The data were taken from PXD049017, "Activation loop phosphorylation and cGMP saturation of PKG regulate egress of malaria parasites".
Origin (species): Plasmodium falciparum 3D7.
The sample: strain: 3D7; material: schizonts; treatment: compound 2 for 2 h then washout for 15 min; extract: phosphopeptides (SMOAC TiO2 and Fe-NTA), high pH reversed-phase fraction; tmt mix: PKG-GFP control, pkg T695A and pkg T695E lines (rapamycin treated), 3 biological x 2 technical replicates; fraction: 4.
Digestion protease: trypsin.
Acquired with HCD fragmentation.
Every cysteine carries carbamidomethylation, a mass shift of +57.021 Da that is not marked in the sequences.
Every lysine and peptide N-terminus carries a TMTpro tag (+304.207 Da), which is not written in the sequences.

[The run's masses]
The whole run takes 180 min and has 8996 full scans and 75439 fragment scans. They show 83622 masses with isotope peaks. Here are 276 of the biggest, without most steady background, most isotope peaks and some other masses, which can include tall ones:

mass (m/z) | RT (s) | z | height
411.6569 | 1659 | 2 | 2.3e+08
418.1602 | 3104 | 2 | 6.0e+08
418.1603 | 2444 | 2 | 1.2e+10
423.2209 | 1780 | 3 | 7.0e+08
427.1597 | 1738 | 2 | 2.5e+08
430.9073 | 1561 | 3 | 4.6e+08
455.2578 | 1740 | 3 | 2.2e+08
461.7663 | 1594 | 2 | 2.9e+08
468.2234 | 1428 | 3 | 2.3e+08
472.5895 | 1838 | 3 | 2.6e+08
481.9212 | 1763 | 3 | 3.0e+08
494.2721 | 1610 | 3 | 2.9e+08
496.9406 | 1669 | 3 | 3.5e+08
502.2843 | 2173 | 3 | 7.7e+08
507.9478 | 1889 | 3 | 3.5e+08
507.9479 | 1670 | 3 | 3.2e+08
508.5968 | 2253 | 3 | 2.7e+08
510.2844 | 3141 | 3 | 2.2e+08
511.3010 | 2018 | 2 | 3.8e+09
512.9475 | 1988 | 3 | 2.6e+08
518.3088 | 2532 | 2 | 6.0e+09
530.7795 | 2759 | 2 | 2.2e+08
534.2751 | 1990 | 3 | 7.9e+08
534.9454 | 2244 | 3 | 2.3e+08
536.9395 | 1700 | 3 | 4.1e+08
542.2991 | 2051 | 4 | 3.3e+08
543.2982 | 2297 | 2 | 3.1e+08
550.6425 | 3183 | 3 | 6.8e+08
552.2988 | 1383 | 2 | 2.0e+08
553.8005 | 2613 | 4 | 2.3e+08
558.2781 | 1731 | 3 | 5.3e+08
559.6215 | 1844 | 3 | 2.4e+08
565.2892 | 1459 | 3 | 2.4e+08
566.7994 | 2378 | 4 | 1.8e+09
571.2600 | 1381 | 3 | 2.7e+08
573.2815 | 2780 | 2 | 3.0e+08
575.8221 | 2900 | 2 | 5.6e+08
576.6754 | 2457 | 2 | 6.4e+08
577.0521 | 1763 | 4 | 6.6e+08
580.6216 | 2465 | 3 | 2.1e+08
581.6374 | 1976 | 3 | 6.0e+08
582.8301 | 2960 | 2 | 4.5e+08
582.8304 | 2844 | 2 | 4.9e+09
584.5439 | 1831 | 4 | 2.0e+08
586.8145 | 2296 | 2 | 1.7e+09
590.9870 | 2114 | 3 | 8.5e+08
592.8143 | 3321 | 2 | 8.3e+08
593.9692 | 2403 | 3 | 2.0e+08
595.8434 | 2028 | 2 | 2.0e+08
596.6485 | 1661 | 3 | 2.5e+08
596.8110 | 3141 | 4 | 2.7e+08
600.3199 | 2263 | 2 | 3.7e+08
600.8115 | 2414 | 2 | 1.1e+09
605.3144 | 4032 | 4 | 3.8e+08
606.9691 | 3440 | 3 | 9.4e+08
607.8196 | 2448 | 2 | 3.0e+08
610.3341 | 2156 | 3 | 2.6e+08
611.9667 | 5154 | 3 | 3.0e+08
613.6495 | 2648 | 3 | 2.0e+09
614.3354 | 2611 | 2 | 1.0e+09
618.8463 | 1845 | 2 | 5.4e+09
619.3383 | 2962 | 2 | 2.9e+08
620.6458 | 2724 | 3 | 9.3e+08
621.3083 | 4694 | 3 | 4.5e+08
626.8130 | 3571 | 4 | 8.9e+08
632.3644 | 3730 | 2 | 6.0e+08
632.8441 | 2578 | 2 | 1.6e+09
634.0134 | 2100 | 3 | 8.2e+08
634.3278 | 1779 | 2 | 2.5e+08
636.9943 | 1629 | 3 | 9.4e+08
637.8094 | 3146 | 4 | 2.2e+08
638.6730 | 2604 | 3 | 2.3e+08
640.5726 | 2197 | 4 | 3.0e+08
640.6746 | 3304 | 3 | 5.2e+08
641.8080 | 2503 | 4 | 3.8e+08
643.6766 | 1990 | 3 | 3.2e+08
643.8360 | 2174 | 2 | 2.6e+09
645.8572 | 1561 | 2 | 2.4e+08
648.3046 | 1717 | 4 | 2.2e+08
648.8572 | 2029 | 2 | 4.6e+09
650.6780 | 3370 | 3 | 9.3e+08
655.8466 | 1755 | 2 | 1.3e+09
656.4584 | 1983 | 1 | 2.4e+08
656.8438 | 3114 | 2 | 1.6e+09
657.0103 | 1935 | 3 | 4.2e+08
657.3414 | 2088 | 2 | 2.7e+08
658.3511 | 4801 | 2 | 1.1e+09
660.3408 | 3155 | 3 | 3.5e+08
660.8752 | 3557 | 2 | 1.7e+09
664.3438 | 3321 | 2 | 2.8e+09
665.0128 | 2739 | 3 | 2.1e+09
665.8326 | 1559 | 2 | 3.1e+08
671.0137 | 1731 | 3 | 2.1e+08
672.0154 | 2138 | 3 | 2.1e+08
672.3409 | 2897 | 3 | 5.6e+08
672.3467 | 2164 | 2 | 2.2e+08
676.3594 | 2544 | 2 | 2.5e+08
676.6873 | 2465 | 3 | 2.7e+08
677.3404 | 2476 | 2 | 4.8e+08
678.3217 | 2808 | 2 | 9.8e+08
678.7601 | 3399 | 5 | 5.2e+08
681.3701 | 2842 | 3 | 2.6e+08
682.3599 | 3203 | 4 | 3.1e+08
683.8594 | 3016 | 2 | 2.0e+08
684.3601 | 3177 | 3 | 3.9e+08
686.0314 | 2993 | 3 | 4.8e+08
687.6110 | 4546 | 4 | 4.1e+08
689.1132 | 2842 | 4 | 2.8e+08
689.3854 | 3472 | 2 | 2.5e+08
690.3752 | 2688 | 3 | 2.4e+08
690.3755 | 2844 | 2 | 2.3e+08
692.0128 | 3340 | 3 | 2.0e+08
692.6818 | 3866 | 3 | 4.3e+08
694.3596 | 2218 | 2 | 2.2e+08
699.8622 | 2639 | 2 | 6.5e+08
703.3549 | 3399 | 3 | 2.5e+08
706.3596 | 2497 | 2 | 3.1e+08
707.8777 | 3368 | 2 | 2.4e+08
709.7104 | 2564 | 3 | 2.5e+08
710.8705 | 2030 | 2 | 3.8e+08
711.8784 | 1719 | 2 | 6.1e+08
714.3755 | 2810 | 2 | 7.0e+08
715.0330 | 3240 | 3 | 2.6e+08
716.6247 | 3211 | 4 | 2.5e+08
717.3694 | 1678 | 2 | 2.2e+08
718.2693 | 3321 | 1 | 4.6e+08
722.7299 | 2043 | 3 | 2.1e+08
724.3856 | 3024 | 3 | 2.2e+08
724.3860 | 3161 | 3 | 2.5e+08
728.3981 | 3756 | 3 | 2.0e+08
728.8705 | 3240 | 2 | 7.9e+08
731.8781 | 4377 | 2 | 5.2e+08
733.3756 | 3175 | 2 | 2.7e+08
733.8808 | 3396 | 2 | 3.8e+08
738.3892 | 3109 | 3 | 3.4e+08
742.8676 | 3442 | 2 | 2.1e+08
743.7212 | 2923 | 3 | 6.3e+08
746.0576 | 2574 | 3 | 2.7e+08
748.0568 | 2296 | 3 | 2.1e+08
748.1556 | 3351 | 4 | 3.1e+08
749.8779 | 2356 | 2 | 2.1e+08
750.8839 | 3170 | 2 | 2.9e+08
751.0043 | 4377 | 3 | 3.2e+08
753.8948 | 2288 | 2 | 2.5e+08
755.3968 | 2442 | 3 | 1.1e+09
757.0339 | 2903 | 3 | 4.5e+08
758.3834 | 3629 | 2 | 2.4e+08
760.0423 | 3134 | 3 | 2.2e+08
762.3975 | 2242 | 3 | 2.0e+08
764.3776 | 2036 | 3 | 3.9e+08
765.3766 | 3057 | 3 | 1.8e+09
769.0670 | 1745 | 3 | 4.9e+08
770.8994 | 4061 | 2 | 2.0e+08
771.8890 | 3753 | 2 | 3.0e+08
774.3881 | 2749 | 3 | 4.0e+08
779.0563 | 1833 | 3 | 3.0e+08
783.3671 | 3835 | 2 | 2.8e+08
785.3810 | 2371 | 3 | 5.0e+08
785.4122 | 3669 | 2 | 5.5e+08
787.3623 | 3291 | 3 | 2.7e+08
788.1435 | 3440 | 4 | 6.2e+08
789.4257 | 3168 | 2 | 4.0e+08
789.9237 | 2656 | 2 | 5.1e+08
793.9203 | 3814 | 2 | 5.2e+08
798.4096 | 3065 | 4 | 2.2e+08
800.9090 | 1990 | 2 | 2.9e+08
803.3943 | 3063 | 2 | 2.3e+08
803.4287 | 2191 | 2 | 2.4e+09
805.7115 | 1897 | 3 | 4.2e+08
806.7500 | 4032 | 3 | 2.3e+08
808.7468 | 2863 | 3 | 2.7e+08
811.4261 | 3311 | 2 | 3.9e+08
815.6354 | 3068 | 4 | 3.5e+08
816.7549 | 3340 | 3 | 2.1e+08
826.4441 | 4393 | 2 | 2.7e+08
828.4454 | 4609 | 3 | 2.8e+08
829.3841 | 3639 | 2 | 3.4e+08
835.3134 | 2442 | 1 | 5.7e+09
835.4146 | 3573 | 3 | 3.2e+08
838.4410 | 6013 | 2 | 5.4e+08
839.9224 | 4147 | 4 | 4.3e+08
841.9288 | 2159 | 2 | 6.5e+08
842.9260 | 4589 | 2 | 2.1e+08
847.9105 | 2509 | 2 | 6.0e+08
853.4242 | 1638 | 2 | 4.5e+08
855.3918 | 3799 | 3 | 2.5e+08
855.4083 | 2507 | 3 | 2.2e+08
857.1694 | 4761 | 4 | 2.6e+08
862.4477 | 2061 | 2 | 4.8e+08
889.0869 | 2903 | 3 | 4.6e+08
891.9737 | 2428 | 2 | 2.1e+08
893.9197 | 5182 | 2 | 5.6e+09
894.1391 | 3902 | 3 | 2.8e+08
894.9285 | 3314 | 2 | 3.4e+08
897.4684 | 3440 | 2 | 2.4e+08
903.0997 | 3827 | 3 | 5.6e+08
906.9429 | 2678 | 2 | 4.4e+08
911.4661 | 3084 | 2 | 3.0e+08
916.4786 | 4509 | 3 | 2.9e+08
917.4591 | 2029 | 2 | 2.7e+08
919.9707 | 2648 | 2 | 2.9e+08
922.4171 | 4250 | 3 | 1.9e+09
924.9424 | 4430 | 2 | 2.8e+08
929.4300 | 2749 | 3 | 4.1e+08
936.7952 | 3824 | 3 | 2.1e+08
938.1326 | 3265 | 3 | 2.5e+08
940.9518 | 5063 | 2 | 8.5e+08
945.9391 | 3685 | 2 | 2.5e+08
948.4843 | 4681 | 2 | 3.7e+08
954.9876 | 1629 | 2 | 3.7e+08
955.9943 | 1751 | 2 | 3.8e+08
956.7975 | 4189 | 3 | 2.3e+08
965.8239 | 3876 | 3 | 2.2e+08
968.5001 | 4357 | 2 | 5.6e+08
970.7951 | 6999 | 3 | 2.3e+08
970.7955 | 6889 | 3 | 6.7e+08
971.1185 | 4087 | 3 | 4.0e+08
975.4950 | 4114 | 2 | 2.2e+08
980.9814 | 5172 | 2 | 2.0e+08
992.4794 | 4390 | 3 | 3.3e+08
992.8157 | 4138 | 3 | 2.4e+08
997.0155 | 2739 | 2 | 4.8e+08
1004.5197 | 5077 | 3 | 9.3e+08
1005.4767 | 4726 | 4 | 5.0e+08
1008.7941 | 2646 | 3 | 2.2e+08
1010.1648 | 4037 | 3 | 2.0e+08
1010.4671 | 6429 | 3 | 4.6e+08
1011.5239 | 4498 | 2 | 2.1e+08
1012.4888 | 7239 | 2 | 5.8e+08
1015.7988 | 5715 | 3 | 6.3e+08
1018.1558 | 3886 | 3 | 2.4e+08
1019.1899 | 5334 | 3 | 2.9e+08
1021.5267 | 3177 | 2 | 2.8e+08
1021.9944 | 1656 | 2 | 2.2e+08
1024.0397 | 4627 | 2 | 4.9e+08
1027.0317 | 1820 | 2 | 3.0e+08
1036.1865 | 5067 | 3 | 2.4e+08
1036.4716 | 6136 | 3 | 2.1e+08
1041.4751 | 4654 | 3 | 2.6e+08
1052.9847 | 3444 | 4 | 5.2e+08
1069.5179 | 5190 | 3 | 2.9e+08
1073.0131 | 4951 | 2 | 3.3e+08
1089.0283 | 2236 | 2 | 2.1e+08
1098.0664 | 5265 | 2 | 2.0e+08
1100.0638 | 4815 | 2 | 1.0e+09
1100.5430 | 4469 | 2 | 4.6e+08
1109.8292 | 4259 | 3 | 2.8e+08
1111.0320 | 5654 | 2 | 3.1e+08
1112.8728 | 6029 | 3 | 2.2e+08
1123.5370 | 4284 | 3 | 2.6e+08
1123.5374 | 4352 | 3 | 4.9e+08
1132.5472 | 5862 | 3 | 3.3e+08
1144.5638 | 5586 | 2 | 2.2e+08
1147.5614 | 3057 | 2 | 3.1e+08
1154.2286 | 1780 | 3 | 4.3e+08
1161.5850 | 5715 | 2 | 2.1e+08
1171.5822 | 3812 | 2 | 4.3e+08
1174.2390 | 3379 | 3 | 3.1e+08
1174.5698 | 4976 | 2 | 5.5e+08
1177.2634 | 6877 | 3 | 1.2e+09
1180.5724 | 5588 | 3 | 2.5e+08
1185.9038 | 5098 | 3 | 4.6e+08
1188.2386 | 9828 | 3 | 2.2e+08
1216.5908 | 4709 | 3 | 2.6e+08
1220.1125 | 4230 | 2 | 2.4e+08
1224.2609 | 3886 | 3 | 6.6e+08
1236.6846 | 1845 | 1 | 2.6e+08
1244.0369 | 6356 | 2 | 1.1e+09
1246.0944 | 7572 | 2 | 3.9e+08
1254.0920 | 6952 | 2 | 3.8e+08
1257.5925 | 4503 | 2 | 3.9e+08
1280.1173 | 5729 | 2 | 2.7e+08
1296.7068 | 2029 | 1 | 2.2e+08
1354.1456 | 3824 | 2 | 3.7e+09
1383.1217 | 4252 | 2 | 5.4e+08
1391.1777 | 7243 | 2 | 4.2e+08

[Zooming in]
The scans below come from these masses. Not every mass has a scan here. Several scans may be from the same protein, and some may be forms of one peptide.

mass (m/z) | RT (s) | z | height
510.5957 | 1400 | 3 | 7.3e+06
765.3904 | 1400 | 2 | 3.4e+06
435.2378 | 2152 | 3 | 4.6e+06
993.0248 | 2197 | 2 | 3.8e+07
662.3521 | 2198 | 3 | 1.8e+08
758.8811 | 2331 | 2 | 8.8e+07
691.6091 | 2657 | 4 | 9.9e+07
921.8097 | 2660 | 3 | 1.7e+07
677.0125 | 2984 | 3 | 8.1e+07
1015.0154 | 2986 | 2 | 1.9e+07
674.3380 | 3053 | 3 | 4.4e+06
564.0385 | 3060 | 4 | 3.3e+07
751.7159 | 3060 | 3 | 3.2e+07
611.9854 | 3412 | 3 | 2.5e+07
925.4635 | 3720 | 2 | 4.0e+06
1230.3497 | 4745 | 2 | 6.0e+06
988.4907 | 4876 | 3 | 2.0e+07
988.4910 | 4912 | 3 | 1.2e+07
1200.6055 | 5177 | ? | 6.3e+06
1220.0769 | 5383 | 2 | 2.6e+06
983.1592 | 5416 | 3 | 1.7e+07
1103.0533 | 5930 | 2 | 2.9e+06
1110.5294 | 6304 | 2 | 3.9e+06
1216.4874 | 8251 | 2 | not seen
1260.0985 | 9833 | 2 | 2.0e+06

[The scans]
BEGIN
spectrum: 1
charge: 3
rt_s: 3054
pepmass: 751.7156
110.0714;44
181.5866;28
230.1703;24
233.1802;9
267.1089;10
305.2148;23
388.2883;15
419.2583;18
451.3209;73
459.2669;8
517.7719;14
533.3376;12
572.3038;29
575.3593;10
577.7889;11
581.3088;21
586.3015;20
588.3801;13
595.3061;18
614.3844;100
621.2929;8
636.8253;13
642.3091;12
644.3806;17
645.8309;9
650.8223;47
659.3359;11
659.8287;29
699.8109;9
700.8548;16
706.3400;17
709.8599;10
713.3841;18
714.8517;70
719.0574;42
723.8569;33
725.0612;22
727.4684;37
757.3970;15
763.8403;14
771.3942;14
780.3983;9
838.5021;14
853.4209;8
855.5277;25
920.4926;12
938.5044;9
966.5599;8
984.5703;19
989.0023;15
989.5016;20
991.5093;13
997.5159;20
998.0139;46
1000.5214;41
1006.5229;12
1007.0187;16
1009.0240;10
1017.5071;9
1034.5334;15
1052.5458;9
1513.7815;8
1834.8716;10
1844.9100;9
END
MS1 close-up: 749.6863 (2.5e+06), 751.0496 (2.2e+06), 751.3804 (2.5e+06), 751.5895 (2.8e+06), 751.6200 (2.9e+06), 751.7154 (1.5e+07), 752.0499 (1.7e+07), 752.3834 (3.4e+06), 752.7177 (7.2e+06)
Peptide: NRS(ph)FENHEQIYK - very strong, 99%
Ions assigned:
ion	m/z
y2	614.3844
y1	451.3209
b9-H3PO4^2	714.8517
b8-H3PO4^2	650.8223
imm(H)	110.0714
precursor-H3PO4^3	719.0574
y3	727.4684
y4	855.5277
whole tag	305.2148
b7-H3PO4^2	586.3015
y5	984.5703
b1	419.2583
b3-H3PO4	644.3806
b6-H3PO4	1034.5334
b9^2	763.8403
b10-H3PO4^2	771.3942
y4-NH3	838.5021
b6-H3PO4^2	517.7719
b5-H3PO4	920.4926
b2	575.3593
y11	1834.8716
internal HE	267.1089
b8^2	699.8109
y5-H2O	966.5599

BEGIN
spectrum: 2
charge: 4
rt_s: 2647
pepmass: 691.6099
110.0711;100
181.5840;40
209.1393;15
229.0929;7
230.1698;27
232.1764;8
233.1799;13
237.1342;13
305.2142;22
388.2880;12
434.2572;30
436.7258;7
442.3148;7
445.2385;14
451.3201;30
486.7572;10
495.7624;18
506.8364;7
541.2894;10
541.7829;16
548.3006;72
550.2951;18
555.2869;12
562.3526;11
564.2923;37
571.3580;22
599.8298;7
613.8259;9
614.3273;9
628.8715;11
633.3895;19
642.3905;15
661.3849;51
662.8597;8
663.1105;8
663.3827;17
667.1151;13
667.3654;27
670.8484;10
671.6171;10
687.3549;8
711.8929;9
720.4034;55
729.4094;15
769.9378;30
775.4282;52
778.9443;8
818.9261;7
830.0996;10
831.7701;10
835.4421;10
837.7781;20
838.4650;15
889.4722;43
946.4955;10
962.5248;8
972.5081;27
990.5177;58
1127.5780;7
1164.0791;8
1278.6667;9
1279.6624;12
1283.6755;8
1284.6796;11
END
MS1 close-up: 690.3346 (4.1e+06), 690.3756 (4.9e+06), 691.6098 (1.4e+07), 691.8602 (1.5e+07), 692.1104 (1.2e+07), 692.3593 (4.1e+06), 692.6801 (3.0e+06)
Peptide: ENINNTHVNS(ph)DEEKK - very strong, 99%
Ions assigned:
ion	m/z
imm(H)	110.0711
b2	548.3006
b6	990.5177
y7-H3PO4^2	720.4034
b4	775.4282
b3	661.3849
b5	889.4722
b7^2	564.2923
b1	434.2572
y8-H3PO4^2	769.9378
y1	451.3201
precursor-H3PO4^4 13C	667.3654
b6-H2O	972.5081
y4^2	571.3580
whole tag	305.2142
a3	633.3895
y6-H3PO4^2	663.3827
internal HV-CO	209.1393
y9-H3PO4^2	838.4650
internal HV	237.1342
precursor-H3PO4^4	667.1151
b7-H2O^2	555.2869
y4-H2O^2	562.3526
y5^2	628.8715
b9^2	670.8484
b8^2 13C	614.3273
b8^2	613.8259
precursor-NH3^4	687.3549
a6	962.5248
y3^2	506.8364
b7	1127.5780
y8^2	818.9261
y2^2	442.3148
internal NN	229.0929

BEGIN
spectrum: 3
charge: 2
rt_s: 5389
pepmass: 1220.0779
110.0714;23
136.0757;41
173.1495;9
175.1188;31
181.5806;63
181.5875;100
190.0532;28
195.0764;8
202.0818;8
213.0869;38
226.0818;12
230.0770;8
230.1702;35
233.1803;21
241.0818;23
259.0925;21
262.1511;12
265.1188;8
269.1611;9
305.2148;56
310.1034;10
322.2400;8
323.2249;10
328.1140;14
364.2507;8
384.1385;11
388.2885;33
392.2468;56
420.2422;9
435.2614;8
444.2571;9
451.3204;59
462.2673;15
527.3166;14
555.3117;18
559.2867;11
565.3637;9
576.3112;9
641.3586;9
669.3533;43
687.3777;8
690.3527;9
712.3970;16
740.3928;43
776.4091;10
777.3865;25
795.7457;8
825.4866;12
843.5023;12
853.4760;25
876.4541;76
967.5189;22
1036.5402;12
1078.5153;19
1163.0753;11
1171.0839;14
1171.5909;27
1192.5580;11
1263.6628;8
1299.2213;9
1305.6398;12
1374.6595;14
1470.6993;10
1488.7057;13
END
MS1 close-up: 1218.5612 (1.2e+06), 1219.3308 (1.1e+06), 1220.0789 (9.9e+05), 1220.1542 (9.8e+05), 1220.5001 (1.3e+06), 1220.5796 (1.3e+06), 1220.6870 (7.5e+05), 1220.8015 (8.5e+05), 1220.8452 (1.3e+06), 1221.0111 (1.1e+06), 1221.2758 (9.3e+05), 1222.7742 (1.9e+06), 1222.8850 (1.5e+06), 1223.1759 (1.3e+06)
Peptide: SYNALNS(ph)LNSDVSNNSISR - very strong, 99%
Ions assigned:
ion	m/z
y8	876.4541
b1	392.2468
whole tag	305.2148
b3	669.3533
b4	740.3928
imm(Y)	136.0757
y1	175.1188
precursor-H3PO4^2 13C	1171.5909
b5	853.4760
y7	777.3865
b6	967.5189
y10	1078.5153
b2	555.3117
a4	712.3970
y4	462.2673
y13-H3PO4	1374.6595
precursor-H3PO4^2	1171.0839
a2	527.3166
y14-H3PO4	1488.7057
b7-H3PO4	1036.5402
y2	262.1511
y12	1305.6398
y5-NH3	559.2867
y11	1192.5580
y6	690.3527
y5	576.3112
y4-H2O	444.2571
a3	641.3586
b9-H3PO4	1263.6628
internal NS	202.0818
a1	364.2507

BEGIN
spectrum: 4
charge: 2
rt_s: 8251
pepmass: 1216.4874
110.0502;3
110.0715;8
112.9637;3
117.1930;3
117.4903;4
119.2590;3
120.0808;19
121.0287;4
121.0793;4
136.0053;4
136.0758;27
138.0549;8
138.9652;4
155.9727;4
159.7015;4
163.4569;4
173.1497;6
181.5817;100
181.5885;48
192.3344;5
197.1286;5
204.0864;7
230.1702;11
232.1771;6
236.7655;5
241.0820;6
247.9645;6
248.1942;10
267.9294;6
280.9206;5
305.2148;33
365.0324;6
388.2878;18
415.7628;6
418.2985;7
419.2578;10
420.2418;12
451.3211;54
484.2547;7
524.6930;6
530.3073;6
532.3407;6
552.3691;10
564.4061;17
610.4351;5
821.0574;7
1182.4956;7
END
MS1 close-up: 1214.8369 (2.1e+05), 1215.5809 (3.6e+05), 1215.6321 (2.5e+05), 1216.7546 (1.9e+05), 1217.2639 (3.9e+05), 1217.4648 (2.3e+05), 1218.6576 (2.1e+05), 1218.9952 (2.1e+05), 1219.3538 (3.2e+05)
Peptide: no peptide assigned

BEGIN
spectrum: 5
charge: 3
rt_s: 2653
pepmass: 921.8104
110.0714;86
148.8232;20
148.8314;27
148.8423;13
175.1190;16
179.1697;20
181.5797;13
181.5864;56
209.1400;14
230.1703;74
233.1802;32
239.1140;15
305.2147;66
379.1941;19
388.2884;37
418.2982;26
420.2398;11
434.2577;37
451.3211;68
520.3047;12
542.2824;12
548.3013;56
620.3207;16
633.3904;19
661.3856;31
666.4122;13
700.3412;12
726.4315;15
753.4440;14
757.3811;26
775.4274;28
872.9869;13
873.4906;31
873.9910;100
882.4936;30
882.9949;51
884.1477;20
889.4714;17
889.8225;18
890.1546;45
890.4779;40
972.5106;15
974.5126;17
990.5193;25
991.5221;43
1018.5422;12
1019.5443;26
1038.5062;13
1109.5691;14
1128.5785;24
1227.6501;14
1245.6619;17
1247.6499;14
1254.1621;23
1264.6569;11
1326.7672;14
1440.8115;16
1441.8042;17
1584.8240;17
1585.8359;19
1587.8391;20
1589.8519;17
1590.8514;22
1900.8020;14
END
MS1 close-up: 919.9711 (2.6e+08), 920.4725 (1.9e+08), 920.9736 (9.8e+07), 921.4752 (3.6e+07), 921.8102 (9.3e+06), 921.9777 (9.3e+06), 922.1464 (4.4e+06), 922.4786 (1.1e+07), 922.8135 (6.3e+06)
The same neutral mass as scan 2, in a different charge state and at about the same time. Recurring here: scan 2's b1, b2, b3, b4, b5, b6 and y1.
Peptide: ENINNTHVNS(ph)DEEKK - strong, 90% or ENINNT(ph)HVNSDEEKK - very weak, 5%
The peaks do not settle the modification site.
Ions assigned for the leading candidate:
ion	m/z
imm(H)	110.0714
y1	451.3211
whole tag	305.2147
b2	548.3013
b1	434.2577
b3	661.3856
b4	775.4274
b6	990.5193
a3	633.3904
b5	889.4714
b6-H2O	972.5106
b7-H2O	1109.5691
a2	520.3047

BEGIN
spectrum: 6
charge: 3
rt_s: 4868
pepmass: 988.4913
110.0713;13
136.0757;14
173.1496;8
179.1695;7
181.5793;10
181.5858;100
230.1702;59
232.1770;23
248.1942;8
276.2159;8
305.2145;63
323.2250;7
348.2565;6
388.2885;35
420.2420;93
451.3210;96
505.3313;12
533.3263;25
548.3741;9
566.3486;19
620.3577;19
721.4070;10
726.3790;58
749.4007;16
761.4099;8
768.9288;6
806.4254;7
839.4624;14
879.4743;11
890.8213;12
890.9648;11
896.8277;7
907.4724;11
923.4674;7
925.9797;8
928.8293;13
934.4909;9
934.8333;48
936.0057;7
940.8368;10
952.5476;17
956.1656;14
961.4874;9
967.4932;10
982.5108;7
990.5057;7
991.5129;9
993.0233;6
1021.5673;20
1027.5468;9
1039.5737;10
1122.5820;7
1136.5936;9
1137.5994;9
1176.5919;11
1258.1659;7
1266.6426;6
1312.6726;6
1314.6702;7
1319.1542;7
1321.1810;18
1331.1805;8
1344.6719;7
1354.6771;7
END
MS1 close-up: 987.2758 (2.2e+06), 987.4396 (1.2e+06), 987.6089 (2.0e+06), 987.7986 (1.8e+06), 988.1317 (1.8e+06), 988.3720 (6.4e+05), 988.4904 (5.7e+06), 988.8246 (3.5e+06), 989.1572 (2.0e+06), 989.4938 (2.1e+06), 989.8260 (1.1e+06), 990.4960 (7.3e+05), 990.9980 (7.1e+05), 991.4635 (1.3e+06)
Peptide: DISEGTM(ox)NKEDS(ph)LICDK - very strong, 98%
Ions assigned:
ion	m/z
y1	451.3210
b1	420.2420
whole tag	305.2145
y3	726.3790
b2	533.3263
y6-H3PO4	1021.5673
y2	566.3486
b3	620.3577
y5	952.5476
b4	749.4007
y4	839.4624
a2	505.3313
b6	907.4724
a6	879.4743
a4	721.4070
y7-H3PO4 13C	1137.5994
y7-H3PO4	1136.5936
b7-CH4SO	990.5057
b5	806.4254

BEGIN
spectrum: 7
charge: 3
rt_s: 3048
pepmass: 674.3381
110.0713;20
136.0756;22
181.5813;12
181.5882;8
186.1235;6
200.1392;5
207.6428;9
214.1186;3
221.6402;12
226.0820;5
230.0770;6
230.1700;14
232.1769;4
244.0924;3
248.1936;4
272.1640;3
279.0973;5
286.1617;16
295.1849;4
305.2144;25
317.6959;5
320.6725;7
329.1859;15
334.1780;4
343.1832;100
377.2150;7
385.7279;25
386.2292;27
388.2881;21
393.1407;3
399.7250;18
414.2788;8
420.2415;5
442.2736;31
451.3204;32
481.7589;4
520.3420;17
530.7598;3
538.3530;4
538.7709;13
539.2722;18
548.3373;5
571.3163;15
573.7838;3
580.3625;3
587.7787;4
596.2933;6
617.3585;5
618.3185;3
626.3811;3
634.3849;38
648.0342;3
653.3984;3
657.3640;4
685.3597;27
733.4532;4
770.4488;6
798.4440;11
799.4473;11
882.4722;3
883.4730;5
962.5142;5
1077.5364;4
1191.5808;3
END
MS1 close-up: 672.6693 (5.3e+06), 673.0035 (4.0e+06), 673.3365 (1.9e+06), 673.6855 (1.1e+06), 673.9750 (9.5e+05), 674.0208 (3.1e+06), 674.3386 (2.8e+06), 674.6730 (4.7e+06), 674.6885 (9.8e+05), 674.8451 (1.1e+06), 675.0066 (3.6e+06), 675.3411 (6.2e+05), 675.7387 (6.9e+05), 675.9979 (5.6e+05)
Peptide: HENIYDNVNS(ph)K - very strong, 99%
Ions assigned:
ion	m/z
b3^2	343.1832
y3-H3PO4	634.3849
y1	451.3204
b1	442.2736
b3	685.3597
whole tag	305.2144
imm(Y)	136.0756
imm(H)	110.0713
b4^2	399.7250
y2-H3PO4	520.3420
b2^2	286.1617
b2	571.3163
b6^2	538.7709
b1^2	221.6402
b4 13C	799.4473
b4	798.4440
a1	414.2788
internal NV-CO	186.1235
internal DN	230.0770
a4	770.4488
y3-H3PO4^2	317.6959
internal YD	279.0973
y6-H3PO4	962.5142
internal EN-H2O	226.0820
b3-H2O^2	334.1780
y4-H3PO4	733.4532
a3	657.3640
internal EN	244.0924
internal NV	214.1186
internal YDN	393.1407
y2	618.3185

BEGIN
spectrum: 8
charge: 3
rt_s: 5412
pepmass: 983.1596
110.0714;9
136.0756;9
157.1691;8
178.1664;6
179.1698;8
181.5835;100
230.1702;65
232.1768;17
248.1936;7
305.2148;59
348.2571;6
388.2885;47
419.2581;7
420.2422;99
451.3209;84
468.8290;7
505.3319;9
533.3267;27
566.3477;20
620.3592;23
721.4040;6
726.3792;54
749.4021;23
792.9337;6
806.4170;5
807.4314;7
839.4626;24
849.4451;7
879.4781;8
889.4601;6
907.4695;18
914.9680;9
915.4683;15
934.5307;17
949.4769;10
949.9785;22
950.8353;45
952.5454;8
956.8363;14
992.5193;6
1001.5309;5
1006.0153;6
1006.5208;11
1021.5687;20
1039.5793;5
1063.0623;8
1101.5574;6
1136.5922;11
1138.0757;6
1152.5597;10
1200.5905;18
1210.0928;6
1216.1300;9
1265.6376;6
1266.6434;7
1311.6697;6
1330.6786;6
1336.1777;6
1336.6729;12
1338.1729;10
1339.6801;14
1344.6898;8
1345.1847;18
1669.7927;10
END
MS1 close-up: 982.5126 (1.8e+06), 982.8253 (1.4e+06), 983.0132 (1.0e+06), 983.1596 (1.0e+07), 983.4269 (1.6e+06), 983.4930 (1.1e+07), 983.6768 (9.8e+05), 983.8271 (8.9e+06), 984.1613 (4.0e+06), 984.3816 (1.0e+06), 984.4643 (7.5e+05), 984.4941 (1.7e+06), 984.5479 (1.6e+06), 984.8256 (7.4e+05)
Against scan 6, the neutral mass is about 16.00 Da lighter. Recurring here: that scan's b4, b5, b6, y1, y2, y3, y4 and y5.
Peptide: DISEGTMNKEDS(ph)LICDK - very strong, 99%
Ions assigned:
ion	m/z
b1	420.2422
y1	451.3209
whole tag	305.2148
y3	726.3792
b2	533.3267
y4	839.4626
b3	620.3592
b4	749.4021
y6-H3PO4	1021.5687
y2	566.3477
b6	907.4695
y5-H2O	934.5307
b11^2 13C	915.4683
y7-H3PO4	1136.5922
b13-H3PO4^2 13C	1006.5208
b8	1152.5597
b12-H3PO4^2	949.4769
b11^2	914.9680
a2	505.3319
a6	879.4781
y5	952.5454
internal MNKE	807.4314
y8-H3PO4 13C	1266.6434
y8-H3PO4	1265.6376
b9^2	792.9337
b13-H3PO4^2	1006.0153
a4	721.4040
b6-H2O	889.4601
b5	806.4170

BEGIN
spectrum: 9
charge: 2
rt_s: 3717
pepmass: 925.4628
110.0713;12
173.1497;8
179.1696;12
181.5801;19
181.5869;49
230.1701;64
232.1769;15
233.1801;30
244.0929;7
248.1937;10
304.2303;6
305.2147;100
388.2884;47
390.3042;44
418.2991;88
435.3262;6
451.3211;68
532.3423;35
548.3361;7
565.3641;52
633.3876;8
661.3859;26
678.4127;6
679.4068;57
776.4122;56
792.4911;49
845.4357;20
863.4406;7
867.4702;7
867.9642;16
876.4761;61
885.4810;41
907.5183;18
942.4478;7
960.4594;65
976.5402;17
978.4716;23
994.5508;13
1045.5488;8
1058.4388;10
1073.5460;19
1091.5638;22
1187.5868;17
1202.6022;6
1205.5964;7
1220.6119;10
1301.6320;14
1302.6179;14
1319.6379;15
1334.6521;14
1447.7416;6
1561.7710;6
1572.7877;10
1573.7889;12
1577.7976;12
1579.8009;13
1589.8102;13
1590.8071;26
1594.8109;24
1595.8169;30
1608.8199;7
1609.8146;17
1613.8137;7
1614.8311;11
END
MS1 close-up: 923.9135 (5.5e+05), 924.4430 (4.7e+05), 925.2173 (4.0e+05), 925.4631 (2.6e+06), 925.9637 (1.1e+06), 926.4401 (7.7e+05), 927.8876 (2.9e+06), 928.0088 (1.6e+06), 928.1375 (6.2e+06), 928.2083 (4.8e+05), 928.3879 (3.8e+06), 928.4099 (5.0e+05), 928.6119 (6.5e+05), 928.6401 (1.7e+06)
Peptide: LNEDS(ph)DINNK - very strong, 99%
Ions assigned:
ion	m/z
whole tag	305.2147
b1	418.2991
y1	451.3211
b6-H3PO4	960.4594
precursor-H3PO4^2	876.4761
y3	679.4068
b4	776.4122
y2	565.3641
y4	792.4911
a1	390.3042
b2	532.3423
b3	661.3859
y7-H3PO4	1091.5638
b5-H3PO4	845.4357
b7-H3PO4	1073.5460
y5	907.5183
b8-H3PO4	1187.5868
y6-H3PO4	976.5402
y9-H3PO4	1334.6521
b9-H3PO4	1301.6320
b6	1058.4388
y8-H3PO4	1220.6119
a3	633.3876
y2-NH3	548.3361
internal NE	244.0929

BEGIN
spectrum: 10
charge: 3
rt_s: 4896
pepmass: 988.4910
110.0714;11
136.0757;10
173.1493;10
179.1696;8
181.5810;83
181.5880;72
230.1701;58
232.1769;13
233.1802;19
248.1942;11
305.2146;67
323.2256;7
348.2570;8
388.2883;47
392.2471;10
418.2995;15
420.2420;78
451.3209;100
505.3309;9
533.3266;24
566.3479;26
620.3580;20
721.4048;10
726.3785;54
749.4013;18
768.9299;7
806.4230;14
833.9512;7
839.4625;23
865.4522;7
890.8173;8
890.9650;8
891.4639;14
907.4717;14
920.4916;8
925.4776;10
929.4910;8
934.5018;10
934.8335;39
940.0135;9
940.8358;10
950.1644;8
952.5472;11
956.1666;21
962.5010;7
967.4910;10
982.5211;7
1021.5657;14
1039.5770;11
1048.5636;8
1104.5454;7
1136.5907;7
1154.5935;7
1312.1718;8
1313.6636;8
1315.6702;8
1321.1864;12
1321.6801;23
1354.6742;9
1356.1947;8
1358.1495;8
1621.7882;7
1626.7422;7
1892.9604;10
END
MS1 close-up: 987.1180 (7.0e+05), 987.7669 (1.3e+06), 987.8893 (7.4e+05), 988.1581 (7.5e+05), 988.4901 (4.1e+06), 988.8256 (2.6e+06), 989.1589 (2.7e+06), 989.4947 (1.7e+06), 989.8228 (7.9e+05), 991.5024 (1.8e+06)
The same precursor as scan 6 and at about the same time. Recurring here: that scan's b4, b5, b6, y1, y2, y3, y4 and y5.
Peptide: DISEGTM(ox)NKEDS(ph)LICDK - very strong, 99%
Ions assigned:
ion	m/z
y1	451.3209
b1	420.2420
whole tag	305.2146
y3	726.3785
y2	566.3479
b2	533.3266
y4	839.4625
b3	620.3580
b4	749.4013
y6-H3PO4	1021.5657
b5	806.4230
b6	907.4717
y5	952.5472
a4	721.4048
a1	392.2471
a2	505.3309
b8-CH4SO	1104.5454
y7-H3PO4	1136.5907
b10^2	865.4522

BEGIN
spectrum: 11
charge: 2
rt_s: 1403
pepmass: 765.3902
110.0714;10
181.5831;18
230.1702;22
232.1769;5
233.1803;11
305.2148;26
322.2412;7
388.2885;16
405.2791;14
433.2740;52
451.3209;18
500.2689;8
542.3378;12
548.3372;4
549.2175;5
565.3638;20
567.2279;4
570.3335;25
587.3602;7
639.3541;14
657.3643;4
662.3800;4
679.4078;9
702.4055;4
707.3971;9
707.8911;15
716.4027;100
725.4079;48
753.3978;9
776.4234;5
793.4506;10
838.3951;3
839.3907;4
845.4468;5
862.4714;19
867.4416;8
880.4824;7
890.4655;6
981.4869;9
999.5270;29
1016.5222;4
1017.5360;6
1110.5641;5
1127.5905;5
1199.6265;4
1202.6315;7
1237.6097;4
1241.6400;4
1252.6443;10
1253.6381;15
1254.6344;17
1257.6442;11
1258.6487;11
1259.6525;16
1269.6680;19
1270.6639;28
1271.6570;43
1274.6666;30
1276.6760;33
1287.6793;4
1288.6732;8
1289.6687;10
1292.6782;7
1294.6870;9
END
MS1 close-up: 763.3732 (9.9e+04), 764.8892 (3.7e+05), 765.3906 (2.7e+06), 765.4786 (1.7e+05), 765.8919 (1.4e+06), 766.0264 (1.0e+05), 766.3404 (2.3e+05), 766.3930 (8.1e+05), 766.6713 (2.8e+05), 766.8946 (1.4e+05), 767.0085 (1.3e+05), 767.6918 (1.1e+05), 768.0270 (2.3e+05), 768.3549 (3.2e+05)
Peptide: QHS(ph)NNNK - very strong, 99%
Ions assigned:
ion	m/z
precursor-H3PO4^2	716.4027
b1	433.2740
y6-H3PO4	999.5270
whole tag	305.2148
b2	570.3335
y2	565.3638
y5-H3PO4	862.4714
y1	451.3209
a1	405.2791
b3-H3PO4	639.3541
a2	542.3378
y4	793.4506
imm(H)	110.0714
y3	679.4078
b4-H3PO4	753.3978
b6-H3PO4	981.4869
b5-H3PO4	867.4416
y6-H3PO4^2	500.2689
y4-NH3	776.4234
y3-NH3	662.3800
y2-NH3	548.3372

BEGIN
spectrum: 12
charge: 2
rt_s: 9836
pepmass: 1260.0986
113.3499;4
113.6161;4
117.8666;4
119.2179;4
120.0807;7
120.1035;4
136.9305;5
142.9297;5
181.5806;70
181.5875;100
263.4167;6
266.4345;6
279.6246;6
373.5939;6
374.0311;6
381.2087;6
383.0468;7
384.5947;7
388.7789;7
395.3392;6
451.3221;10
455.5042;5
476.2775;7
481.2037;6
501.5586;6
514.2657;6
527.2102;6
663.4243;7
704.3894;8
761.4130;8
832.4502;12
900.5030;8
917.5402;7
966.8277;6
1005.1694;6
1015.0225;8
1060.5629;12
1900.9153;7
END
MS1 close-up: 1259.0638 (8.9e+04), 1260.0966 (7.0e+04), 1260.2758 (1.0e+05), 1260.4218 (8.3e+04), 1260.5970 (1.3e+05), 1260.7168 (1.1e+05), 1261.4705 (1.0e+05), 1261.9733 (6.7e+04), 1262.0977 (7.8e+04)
Peptide: GNVEGAIDFLLLDES(ph)NVNES - moderate, 75% or something else - very weak, 25%
Ions assigned:
ion	m/z
b6	832.4502
b8	1060.5629
b4	704.3894
b5	761.4130
imm(F)	120.0807
b2	476.2775

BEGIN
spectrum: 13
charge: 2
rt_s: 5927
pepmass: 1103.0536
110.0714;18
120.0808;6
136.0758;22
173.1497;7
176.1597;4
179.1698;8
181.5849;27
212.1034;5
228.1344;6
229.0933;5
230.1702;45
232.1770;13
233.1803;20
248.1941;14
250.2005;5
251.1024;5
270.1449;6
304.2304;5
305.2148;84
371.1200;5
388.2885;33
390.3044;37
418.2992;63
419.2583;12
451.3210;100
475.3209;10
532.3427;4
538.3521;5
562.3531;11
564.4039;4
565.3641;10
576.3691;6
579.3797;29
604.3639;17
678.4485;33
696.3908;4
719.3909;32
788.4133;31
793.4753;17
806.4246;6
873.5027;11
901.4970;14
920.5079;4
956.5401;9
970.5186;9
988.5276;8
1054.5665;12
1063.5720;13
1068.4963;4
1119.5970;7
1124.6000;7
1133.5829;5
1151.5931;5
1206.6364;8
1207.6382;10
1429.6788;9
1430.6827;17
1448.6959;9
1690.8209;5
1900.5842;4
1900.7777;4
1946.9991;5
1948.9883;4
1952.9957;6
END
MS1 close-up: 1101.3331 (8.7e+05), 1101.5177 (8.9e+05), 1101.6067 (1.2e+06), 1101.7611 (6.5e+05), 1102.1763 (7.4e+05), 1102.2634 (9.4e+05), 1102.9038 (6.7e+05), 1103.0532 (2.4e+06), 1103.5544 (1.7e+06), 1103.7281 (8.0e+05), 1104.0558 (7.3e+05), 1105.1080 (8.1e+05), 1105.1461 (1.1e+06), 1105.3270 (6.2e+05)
Peptide: IGEDS(ph)ISYYDVQK - strong, 95% or IGEDSIS(ph)YYDVQK - very weak, 5%
The peaks do not settle the modification site.
Ions assigned for the leading candidate:
ion	m/z
y1	451.3210
whole tag	305.2148
b1	418.2992
a1	390.3044
y3	678.4485
b4	719.3909
b5-H3PO4	788.4133
y2	579.3797
imm(Y)	136.0758
y4	793.4753
b3	604.3639
b6-H3PO4	901.4970
y2-NH3	562.3531
b2	475.3209
y7 13C	1207.6382
y5	956.5401
b10-H3PO4	1429.6788
y7	1206.6364
b7-H3PO4	988.5276
y6	1119.5970
a3	576.3691
internal VQ	228.1344
internal SY	251.1024
b8-H3PO4	1151.5931
b7-H2O	1068.4963

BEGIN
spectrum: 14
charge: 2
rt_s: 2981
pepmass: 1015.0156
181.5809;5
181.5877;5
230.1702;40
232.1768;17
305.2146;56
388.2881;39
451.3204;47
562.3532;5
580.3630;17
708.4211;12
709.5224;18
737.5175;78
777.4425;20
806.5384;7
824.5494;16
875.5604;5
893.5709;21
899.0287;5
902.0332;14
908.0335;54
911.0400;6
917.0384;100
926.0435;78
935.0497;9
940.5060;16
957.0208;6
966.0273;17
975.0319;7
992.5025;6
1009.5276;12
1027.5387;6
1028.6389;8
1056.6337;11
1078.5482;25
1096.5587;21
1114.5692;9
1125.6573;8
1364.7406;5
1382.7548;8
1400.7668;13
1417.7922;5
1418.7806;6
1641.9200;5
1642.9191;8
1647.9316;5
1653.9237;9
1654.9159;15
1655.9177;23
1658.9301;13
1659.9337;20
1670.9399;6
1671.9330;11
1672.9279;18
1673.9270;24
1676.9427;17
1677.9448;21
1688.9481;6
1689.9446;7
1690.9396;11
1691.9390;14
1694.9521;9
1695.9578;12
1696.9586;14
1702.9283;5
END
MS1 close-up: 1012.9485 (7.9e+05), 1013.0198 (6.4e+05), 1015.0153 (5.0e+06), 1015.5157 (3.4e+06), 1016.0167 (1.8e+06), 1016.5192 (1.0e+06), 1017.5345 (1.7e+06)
Peptide: KSS(ph)YS(ph)QEK - weak, 50% or KS(ph)SYS(ph)QEK - weak, 45%
The peaks do not settle the modification site.
Ions assigned for the leading candidate:
ion	m/z
b1	737.5175
whole tag	305.2146
y1	451.3204
b3-H3PO4	893.5709
y4-H3PO4	777.4425
a1	709.5224
precursor-H3PO4^2	966.0273
y2	580.3630
b2	824.5494
y5-H3PO4	940.5060
y3	708.4211
b4-H3PO4	1056.6337
b2-H2O	806.5384
y2-H2O	562.3532

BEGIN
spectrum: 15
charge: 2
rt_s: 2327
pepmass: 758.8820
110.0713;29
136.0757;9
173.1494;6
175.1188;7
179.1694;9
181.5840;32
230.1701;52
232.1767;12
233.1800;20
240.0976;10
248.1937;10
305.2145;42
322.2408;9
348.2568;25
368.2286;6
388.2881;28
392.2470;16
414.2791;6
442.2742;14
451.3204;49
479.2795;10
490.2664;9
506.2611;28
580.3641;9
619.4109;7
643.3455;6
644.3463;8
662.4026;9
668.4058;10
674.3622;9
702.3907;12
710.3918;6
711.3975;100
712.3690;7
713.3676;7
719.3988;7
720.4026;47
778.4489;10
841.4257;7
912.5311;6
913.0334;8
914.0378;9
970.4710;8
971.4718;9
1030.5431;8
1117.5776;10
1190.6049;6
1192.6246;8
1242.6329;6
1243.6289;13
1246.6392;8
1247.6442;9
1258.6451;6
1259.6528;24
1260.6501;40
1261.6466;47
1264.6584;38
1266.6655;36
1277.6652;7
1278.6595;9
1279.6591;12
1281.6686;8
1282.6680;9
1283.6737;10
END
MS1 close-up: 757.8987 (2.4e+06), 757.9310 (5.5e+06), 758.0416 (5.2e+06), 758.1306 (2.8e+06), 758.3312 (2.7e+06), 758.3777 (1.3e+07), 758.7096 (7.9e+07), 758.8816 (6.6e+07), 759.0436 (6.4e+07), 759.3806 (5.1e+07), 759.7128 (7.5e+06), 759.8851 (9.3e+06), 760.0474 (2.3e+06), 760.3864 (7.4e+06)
Peptide: SSYS(ph)QEK - very weak, 20% or SSY(ph)SQEK - very weak, 15% or something else - moderate, 65%
The peaks do not settle the modification site.
Ions assigned for the leading candidate:
ion	m/z
y1	451.3204
whole tag	305.2145
b1	392.2470
b2	479.2795
imm(Y)	136.0757
y2	580.3641

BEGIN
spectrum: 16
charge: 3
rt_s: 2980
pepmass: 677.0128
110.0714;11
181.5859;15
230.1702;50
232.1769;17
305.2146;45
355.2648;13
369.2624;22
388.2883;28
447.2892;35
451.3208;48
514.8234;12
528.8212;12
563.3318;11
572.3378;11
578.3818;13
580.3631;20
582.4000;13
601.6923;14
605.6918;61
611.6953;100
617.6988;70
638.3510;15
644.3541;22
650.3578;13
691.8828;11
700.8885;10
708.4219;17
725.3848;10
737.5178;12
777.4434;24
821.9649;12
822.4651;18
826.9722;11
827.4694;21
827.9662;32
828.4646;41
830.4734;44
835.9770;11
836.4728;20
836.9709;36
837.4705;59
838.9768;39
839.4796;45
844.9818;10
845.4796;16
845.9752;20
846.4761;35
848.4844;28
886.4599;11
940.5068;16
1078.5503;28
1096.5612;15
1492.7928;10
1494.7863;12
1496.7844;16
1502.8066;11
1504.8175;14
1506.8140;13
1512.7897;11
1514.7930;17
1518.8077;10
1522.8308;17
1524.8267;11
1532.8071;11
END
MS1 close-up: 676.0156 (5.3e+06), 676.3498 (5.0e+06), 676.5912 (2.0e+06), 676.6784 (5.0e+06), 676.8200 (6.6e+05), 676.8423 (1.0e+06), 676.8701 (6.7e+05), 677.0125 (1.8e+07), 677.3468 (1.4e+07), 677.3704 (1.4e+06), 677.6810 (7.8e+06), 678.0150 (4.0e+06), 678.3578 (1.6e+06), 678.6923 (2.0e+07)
Peptide: KSS(ph)YS(ph)QEK - strong, 90% or KS(ph)SYS(ph)QEK - very weak, 10%
The peaks do not settle the modification site.
Ions assigned for the leading candidate:
ion	m/z
y1	451.3208
whole tag	305.2146
b3-H3PO4^2	447.2892
y4-H3PO4	777.4434
b1^2	369.2624
precursor-H3PO4^3	644.3541
y2	580.3631
y3	708.4219
y5-H3PO4	940.5068
b4-H3PO4^2	528.8212
b1	737.5178
y2-NH3	563.3318

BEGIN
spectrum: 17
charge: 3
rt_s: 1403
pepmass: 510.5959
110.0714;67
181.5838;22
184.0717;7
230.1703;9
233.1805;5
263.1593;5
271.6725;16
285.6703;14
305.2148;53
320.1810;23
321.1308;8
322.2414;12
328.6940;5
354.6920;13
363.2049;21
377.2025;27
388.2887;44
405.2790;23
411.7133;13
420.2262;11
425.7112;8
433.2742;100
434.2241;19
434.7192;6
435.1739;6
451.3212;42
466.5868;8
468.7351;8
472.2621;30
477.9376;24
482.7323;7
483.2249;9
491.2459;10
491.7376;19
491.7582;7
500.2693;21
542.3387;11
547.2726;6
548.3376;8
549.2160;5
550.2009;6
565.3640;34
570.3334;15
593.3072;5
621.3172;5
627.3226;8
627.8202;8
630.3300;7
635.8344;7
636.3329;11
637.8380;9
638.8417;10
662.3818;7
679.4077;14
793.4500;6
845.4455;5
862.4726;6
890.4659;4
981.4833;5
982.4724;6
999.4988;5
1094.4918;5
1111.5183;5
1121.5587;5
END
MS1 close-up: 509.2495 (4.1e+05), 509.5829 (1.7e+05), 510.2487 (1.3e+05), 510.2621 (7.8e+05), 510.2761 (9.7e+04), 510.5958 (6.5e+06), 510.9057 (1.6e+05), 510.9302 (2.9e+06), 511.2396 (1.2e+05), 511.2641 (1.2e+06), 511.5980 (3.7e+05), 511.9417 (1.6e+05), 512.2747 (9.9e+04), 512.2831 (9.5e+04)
The same neutral mass as scan 11, in a different charge state and at about the same time. Recurring here: scan 11's b1, b2, y1, y2, y3 and y4.
Peptide: QHS(ph)NNNK - very strong, 99%
Ions assigned:
ion	m/z
b1	433.2742
imm(H)	110.0714
whole tag	305.2148
y1	451.3212
y2	565.3640
b4-H3PO4^2	377.2025
precursor-H3PO4^3	477.9376
b3-H3PO4^2	320.1810
a1	405.2790
y6-H3PO4^2	500.2693
b5-H3PO4^2	434.2241
b2	570.3334
y3	679.4077
b2^2	285.6703
a2	542.3387
b6-H3PO4^2	491.2459
y2-NH3	548.3376
y3-NH3	662.3818
y5-H3PO4	862.4726
y4	793.4500
b6-H3PO4	981.4833

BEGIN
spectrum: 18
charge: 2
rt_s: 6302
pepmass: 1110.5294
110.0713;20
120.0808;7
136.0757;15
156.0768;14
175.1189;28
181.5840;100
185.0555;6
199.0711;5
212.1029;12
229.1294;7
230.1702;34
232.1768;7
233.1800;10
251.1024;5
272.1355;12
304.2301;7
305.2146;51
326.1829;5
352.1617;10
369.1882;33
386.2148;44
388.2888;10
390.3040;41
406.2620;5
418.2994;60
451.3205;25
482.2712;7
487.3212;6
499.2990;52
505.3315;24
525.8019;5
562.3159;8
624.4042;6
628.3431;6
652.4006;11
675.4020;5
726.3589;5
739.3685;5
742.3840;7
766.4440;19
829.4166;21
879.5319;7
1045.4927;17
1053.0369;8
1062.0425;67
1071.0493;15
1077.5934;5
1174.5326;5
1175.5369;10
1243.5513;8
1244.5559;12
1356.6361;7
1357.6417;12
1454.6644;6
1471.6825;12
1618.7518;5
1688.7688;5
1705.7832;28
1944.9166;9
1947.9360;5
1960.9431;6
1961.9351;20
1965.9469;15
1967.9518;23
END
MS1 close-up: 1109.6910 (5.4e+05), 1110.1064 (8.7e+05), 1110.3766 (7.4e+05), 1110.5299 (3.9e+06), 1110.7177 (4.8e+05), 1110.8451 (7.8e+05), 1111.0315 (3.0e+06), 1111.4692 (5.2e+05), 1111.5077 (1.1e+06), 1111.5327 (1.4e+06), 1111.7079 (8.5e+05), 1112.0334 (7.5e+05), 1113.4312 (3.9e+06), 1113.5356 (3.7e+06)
Peptide: ISFNLS(ph)ESESNELPNR - very strong, 99%
Ions assigned:
ion	m/z
b1	418.2994
y4	499.2990
whole tag	305.2146
y3	386.2148
a1	390.3040
y3-NH3	369.1882
y1	175.1189
b2	505.3315
y7	829.4166
b4	766.4440
y9	1045.4927
y2-NH3	272.1355
internal PN	212.1029
b3	652.4006
y11-H3PO4	1243.5513
imm(F)	120.0808
y6	742.3840
b5	879.5319
y12-H3PO4	1356.6361
y4-NH3	482.2712
y5	628.3431
a3	624.4042
b2-H2O	487.3212
y10	1174.5326
b7-H3PO4	1077.5934

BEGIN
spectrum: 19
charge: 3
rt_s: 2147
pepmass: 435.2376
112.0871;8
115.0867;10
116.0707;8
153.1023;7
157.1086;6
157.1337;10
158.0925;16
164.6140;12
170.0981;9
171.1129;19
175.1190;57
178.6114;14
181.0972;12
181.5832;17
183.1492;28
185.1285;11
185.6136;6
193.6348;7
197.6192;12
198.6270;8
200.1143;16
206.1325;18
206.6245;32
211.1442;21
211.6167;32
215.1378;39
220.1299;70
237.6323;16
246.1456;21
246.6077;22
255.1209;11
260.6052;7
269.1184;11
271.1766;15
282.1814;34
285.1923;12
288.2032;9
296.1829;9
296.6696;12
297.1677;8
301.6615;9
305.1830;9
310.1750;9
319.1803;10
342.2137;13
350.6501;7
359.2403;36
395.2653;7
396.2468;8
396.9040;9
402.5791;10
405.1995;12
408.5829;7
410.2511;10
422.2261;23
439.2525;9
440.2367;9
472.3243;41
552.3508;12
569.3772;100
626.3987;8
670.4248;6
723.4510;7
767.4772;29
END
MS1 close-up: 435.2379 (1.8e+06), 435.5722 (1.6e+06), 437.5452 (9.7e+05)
Peptide: no confident match

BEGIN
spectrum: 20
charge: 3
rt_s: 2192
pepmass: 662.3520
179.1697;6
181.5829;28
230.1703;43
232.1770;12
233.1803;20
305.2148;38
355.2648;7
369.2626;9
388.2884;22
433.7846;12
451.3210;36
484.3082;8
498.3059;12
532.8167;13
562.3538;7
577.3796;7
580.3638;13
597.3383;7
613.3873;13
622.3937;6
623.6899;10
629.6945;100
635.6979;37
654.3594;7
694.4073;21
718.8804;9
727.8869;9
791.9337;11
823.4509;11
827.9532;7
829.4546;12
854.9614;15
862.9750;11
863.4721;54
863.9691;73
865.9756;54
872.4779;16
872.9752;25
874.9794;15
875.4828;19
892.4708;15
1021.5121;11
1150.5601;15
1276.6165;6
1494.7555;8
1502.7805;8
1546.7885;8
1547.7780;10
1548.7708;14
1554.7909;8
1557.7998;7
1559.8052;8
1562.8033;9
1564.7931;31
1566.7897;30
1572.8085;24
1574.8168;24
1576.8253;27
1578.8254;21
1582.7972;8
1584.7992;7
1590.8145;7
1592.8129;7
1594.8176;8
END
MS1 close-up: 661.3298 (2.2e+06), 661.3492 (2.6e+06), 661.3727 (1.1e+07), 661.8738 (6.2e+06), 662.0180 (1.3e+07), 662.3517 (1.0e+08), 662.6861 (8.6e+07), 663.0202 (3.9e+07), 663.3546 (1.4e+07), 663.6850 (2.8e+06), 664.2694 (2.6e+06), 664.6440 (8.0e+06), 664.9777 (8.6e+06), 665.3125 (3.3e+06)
Peptide: KEES(ph)ENEK - very strong, 99%
Ions assigned:
ion	m/z
precursor-H3PO4^3	629.6945
whole tag	305.2148
y1	451.3210
y3	694.4073
y7-H3PO4	1150.5601
y5-H3PO4	892.4708
y2	580.3638
b4-H3PO4^2	532.8167
b2^2	433.7846
b3^2	498.3059
y4	823.4509
y6-H3PO4	1021.5121
b7-H3PO4^2	718.8804
b1^2	369.2626
b5-H3PO4^2	597.3383
y2-H2O	562.3538
b6-H3PO4^2	654.3594

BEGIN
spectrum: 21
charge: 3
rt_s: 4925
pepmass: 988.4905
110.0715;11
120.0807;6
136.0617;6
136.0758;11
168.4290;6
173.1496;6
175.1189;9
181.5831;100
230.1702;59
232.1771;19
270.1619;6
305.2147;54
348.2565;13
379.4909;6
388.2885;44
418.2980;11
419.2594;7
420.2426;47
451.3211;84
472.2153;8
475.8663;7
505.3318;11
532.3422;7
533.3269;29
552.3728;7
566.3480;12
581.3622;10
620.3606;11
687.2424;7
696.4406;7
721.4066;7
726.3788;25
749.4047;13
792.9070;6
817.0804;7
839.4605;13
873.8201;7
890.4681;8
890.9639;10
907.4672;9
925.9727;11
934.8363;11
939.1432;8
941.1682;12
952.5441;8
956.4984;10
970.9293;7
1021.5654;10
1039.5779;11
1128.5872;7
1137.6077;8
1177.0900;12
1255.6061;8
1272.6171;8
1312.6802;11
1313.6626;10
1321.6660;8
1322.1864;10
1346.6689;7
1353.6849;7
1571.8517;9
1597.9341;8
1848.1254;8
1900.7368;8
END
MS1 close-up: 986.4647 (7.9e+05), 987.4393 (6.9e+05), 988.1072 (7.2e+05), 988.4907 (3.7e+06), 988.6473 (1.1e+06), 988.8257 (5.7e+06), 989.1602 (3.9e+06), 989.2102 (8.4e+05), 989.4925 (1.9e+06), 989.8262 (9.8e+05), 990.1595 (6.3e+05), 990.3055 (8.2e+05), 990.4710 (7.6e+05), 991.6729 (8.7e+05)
The same precursor as scan 10 and at about the same time. The peaks in common include scan 10's b3, b4, b6, y1, y2, y3, y4 and y5.
Peptide: DISEGTM(ox)NKEDS(ph)LICDK - strong, 85% or DISEGT(ph)M(ox)NKEDSLICDK - very weak, 15%
The peaks do not settle the modification site.
Ions assigned for the leading candidate:
ion	m/z
y1	451.3211
whole tag	305.2147
b1	420.2426
b2	533.3269
y3	726.3788
b4	749.4047
y4	839.4605
y2	566.3480
b3	620.3606
a2	505.3318
y6-H3PO4	1021.5654
b6	907.4672
y5	952.5441
y16^2	1272.6171
a4	721.4066

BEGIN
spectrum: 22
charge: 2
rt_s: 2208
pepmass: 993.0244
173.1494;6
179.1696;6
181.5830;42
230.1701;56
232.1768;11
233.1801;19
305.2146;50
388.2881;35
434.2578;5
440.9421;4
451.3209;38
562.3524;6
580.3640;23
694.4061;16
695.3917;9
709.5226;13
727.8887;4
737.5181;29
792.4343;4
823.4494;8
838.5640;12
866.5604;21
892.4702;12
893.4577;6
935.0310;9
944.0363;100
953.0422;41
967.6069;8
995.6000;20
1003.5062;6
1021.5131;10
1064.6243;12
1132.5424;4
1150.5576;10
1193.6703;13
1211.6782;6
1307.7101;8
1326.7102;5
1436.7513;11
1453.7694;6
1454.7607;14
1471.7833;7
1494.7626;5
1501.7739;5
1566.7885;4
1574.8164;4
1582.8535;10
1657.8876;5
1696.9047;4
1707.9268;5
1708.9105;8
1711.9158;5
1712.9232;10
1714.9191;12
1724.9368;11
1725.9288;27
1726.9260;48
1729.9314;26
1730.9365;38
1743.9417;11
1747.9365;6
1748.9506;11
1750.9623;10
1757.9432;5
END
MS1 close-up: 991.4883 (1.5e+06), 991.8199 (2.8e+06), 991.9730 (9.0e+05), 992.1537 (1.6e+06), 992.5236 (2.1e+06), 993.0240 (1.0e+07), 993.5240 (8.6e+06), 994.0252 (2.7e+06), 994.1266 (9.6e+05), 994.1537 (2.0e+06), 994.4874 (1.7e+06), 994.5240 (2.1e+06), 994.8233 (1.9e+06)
The same neutral mass as scan 20, in a different charge state and at about the same time. The peaks in common include scan 20's y1, y2, y3 and y4.
Peptide: KEES(ph)ENEK - very strong, 99%
Ions assigned:
ion	m/z
precursor-H3PO4^2	944.0363
whole tag	305.2146
y1	451.3209
b1	737.5181
y2	580.3640
b2	866.5604
b3	995.6000
y3	694.4061
a1	709.5226
b5-H3PO4	1193.6703
b4-H3PO4	1064.6243
y5-H3PO4	892.4702
a2	838.5640
b7-H3PO4	1436.7513
y6-H3PO4	1021.5131
y7-H3PO4	1150.5576
a3	967.6069
y4	823.4494
b6-H3PO4	1307.7101
y2-H2O	562.3524

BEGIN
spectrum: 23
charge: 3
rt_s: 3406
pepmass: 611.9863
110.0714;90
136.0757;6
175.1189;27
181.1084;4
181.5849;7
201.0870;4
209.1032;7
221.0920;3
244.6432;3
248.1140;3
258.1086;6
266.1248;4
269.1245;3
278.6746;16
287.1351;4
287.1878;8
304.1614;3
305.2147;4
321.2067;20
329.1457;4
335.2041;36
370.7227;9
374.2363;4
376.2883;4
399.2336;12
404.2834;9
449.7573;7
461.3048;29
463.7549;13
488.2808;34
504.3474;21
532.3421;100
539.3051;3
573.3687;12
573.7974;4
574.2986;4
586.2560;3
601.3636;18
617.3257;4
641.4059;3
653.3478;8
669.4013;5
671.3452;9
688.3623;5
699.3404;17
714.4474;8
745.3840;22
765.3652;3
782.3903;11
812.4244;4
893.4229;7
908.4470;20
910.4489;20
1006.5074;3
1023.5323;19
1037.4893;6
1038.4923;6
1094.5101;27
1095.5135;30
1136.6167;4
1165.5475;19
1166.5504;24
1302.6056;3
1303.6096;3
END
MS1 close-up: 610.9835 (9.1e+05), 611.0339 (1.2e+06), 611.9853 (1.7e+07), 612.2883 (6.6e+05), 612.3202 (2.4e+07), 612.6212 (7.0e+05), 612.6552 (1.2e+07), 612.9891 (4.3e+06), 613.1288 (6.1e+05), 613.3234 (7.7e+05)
Peptide: VGGHAAEYGAEALER - very strong, 99%
Ions assigned:
ion	m/z
imm(H)	110.0714
y4	488.2808
b2	461.3048
y1	175.1189
y7	745.3840
y8	908.4470
b7^2	463.7549
b6^2	399.2336
b1	404.2834
internal GAE	258.1086
imm(Y)	136.0757
y9 13C	1038.4923
y9	1037.4893
y6	688.3623
internal GAEA	329.1457
b9^2 13C	574.2986
whole tag	305.2147
y2-NH3	287.1351
y5	617.3257
b9^2	573.7974
internal GHA	266.1248
a1	376.2883
y4^2	244.6432
y2	304.1614

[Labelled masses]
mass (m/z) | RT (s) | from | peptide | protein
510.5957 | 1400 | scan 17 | QHS(ph)NNNK | Uncharacterized protein (A0A5K1K7Z9)
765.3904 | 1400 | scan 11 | QHS(ph)NNNK | Uncharacterized protein (A0A5K1K7Z9)
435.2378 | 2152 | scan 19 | unknown | -
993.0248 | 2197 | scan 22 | KEES(ph)ENEK | Amino acid transporter, putative (Q8I5A6)
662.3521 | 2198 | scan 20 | KEES(ph)ENEK | Amino acid transporter, putative (Q8I5A6)
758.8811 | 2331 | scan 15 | SSYS(ph)QEK (only a guess) | Uncharacterized protein (A0A5K1K7Z9), if the peptide is right
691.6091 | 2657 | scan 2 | ENINNTHVNS(ph)DEEKK | BEACH domain-containing protein, putative (Q8IIC2)
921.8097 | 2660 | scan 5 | ENINNTHVNS(ph)DEEKK (site uncertain) | BEACH domain-containing protein, putative (Q8IIC2)
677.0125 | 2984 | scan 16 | KSS(ph)YS(ph)QEK (site uncertain) | Uncharacterized protein (A0A5K1K7Z9)
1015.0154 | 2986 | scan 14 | KSS(ph)YS(ph)QEK (site uncertain) | Uncharacterized protein (A0A5K1K7Z9)
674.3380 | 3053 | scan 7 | HENIYDNVNS(ph)K | BEACH domain-containing protein, putative (Q8IIC2)
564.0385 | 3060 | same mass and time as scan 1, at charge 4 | NRS(ph)FENHEQIYK | Amino acid transporter, putative (Q8I5A6)
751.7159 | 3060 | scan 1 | NRS(ph)FENHEQIYK | Amino acid transporter, putative (Q8I5A6)
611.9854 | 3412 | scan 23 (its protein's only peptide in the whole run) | VGGHAAEYGAEALER | HBA of Bos taurus (or a close relative), a contaminant (rests on one peptide)
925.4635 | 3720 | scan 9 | LNEDS(ph)DINNK | Uncharacterized protein (A0A5K1K7Z9)
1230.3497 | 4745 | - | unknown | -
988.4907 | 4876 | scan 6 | DISEGTM(ox)NKEDS(ph)LICDK | Ubiquitin-like protein, putative (Q8II45)
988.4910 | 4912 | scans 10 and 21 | DISEGTM(ox)NKEDS(ph)LICDK | Ubiquitin-like protein, putative (Q8II45)
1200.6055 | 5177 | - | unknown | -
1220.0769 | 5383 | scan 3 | SYNALNS(ph)LNSDVSNNSISR | Uncharacterized protein (A0A5K1K7Z9)
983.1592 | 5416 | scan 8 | DISEGTMNKEDS(ph)LICDK | Ubiquitin-like protein, putative (Q8II45)
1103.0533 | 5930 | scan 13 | IGEDS(ph)ISYYDVQK (site uncertain) | Uncharacterized protein (A0A5K1K7Z9)
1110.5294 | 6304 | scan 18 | ISFNLS(ph)ESESNELPNR | Amino acid transporter, putative (Q8I5A6)
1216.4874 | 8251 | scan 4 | unknown | -
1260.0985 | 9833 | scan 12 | GNVEGAIDFLLLDES(ph)NVNES (uncertain) | Ubiquitin-like protein, putative (Q8II45), if the peptide is right

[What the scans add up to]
- Scans 1, 18, 20 and 22: 3 peptides of Amino acid transporter, putative (PF3D7_1231400, Q8I5A6). These scans cover residues 719-726, 1160-1171 and 1815-1830 of its 1944 residues.
- Scans 2, 5 and 7: 2 peptides of BEACH domain-containing protein, putative (PF3D7_1124100, Q8IIC2). These scans cover residues 194-208 and 1261-1271 of its 1653 residues.
- Scans 3, 9, 11, 13, 14, 16 and 17: 5 peptides of Uncharacterized protein (PF3D7_0813000, A0A5K1K7Z9). These scans cover residues 65-77, 90-96, 108-115, 334-343 and 564-582 of its 599 residues. Scan 15 may belong here too.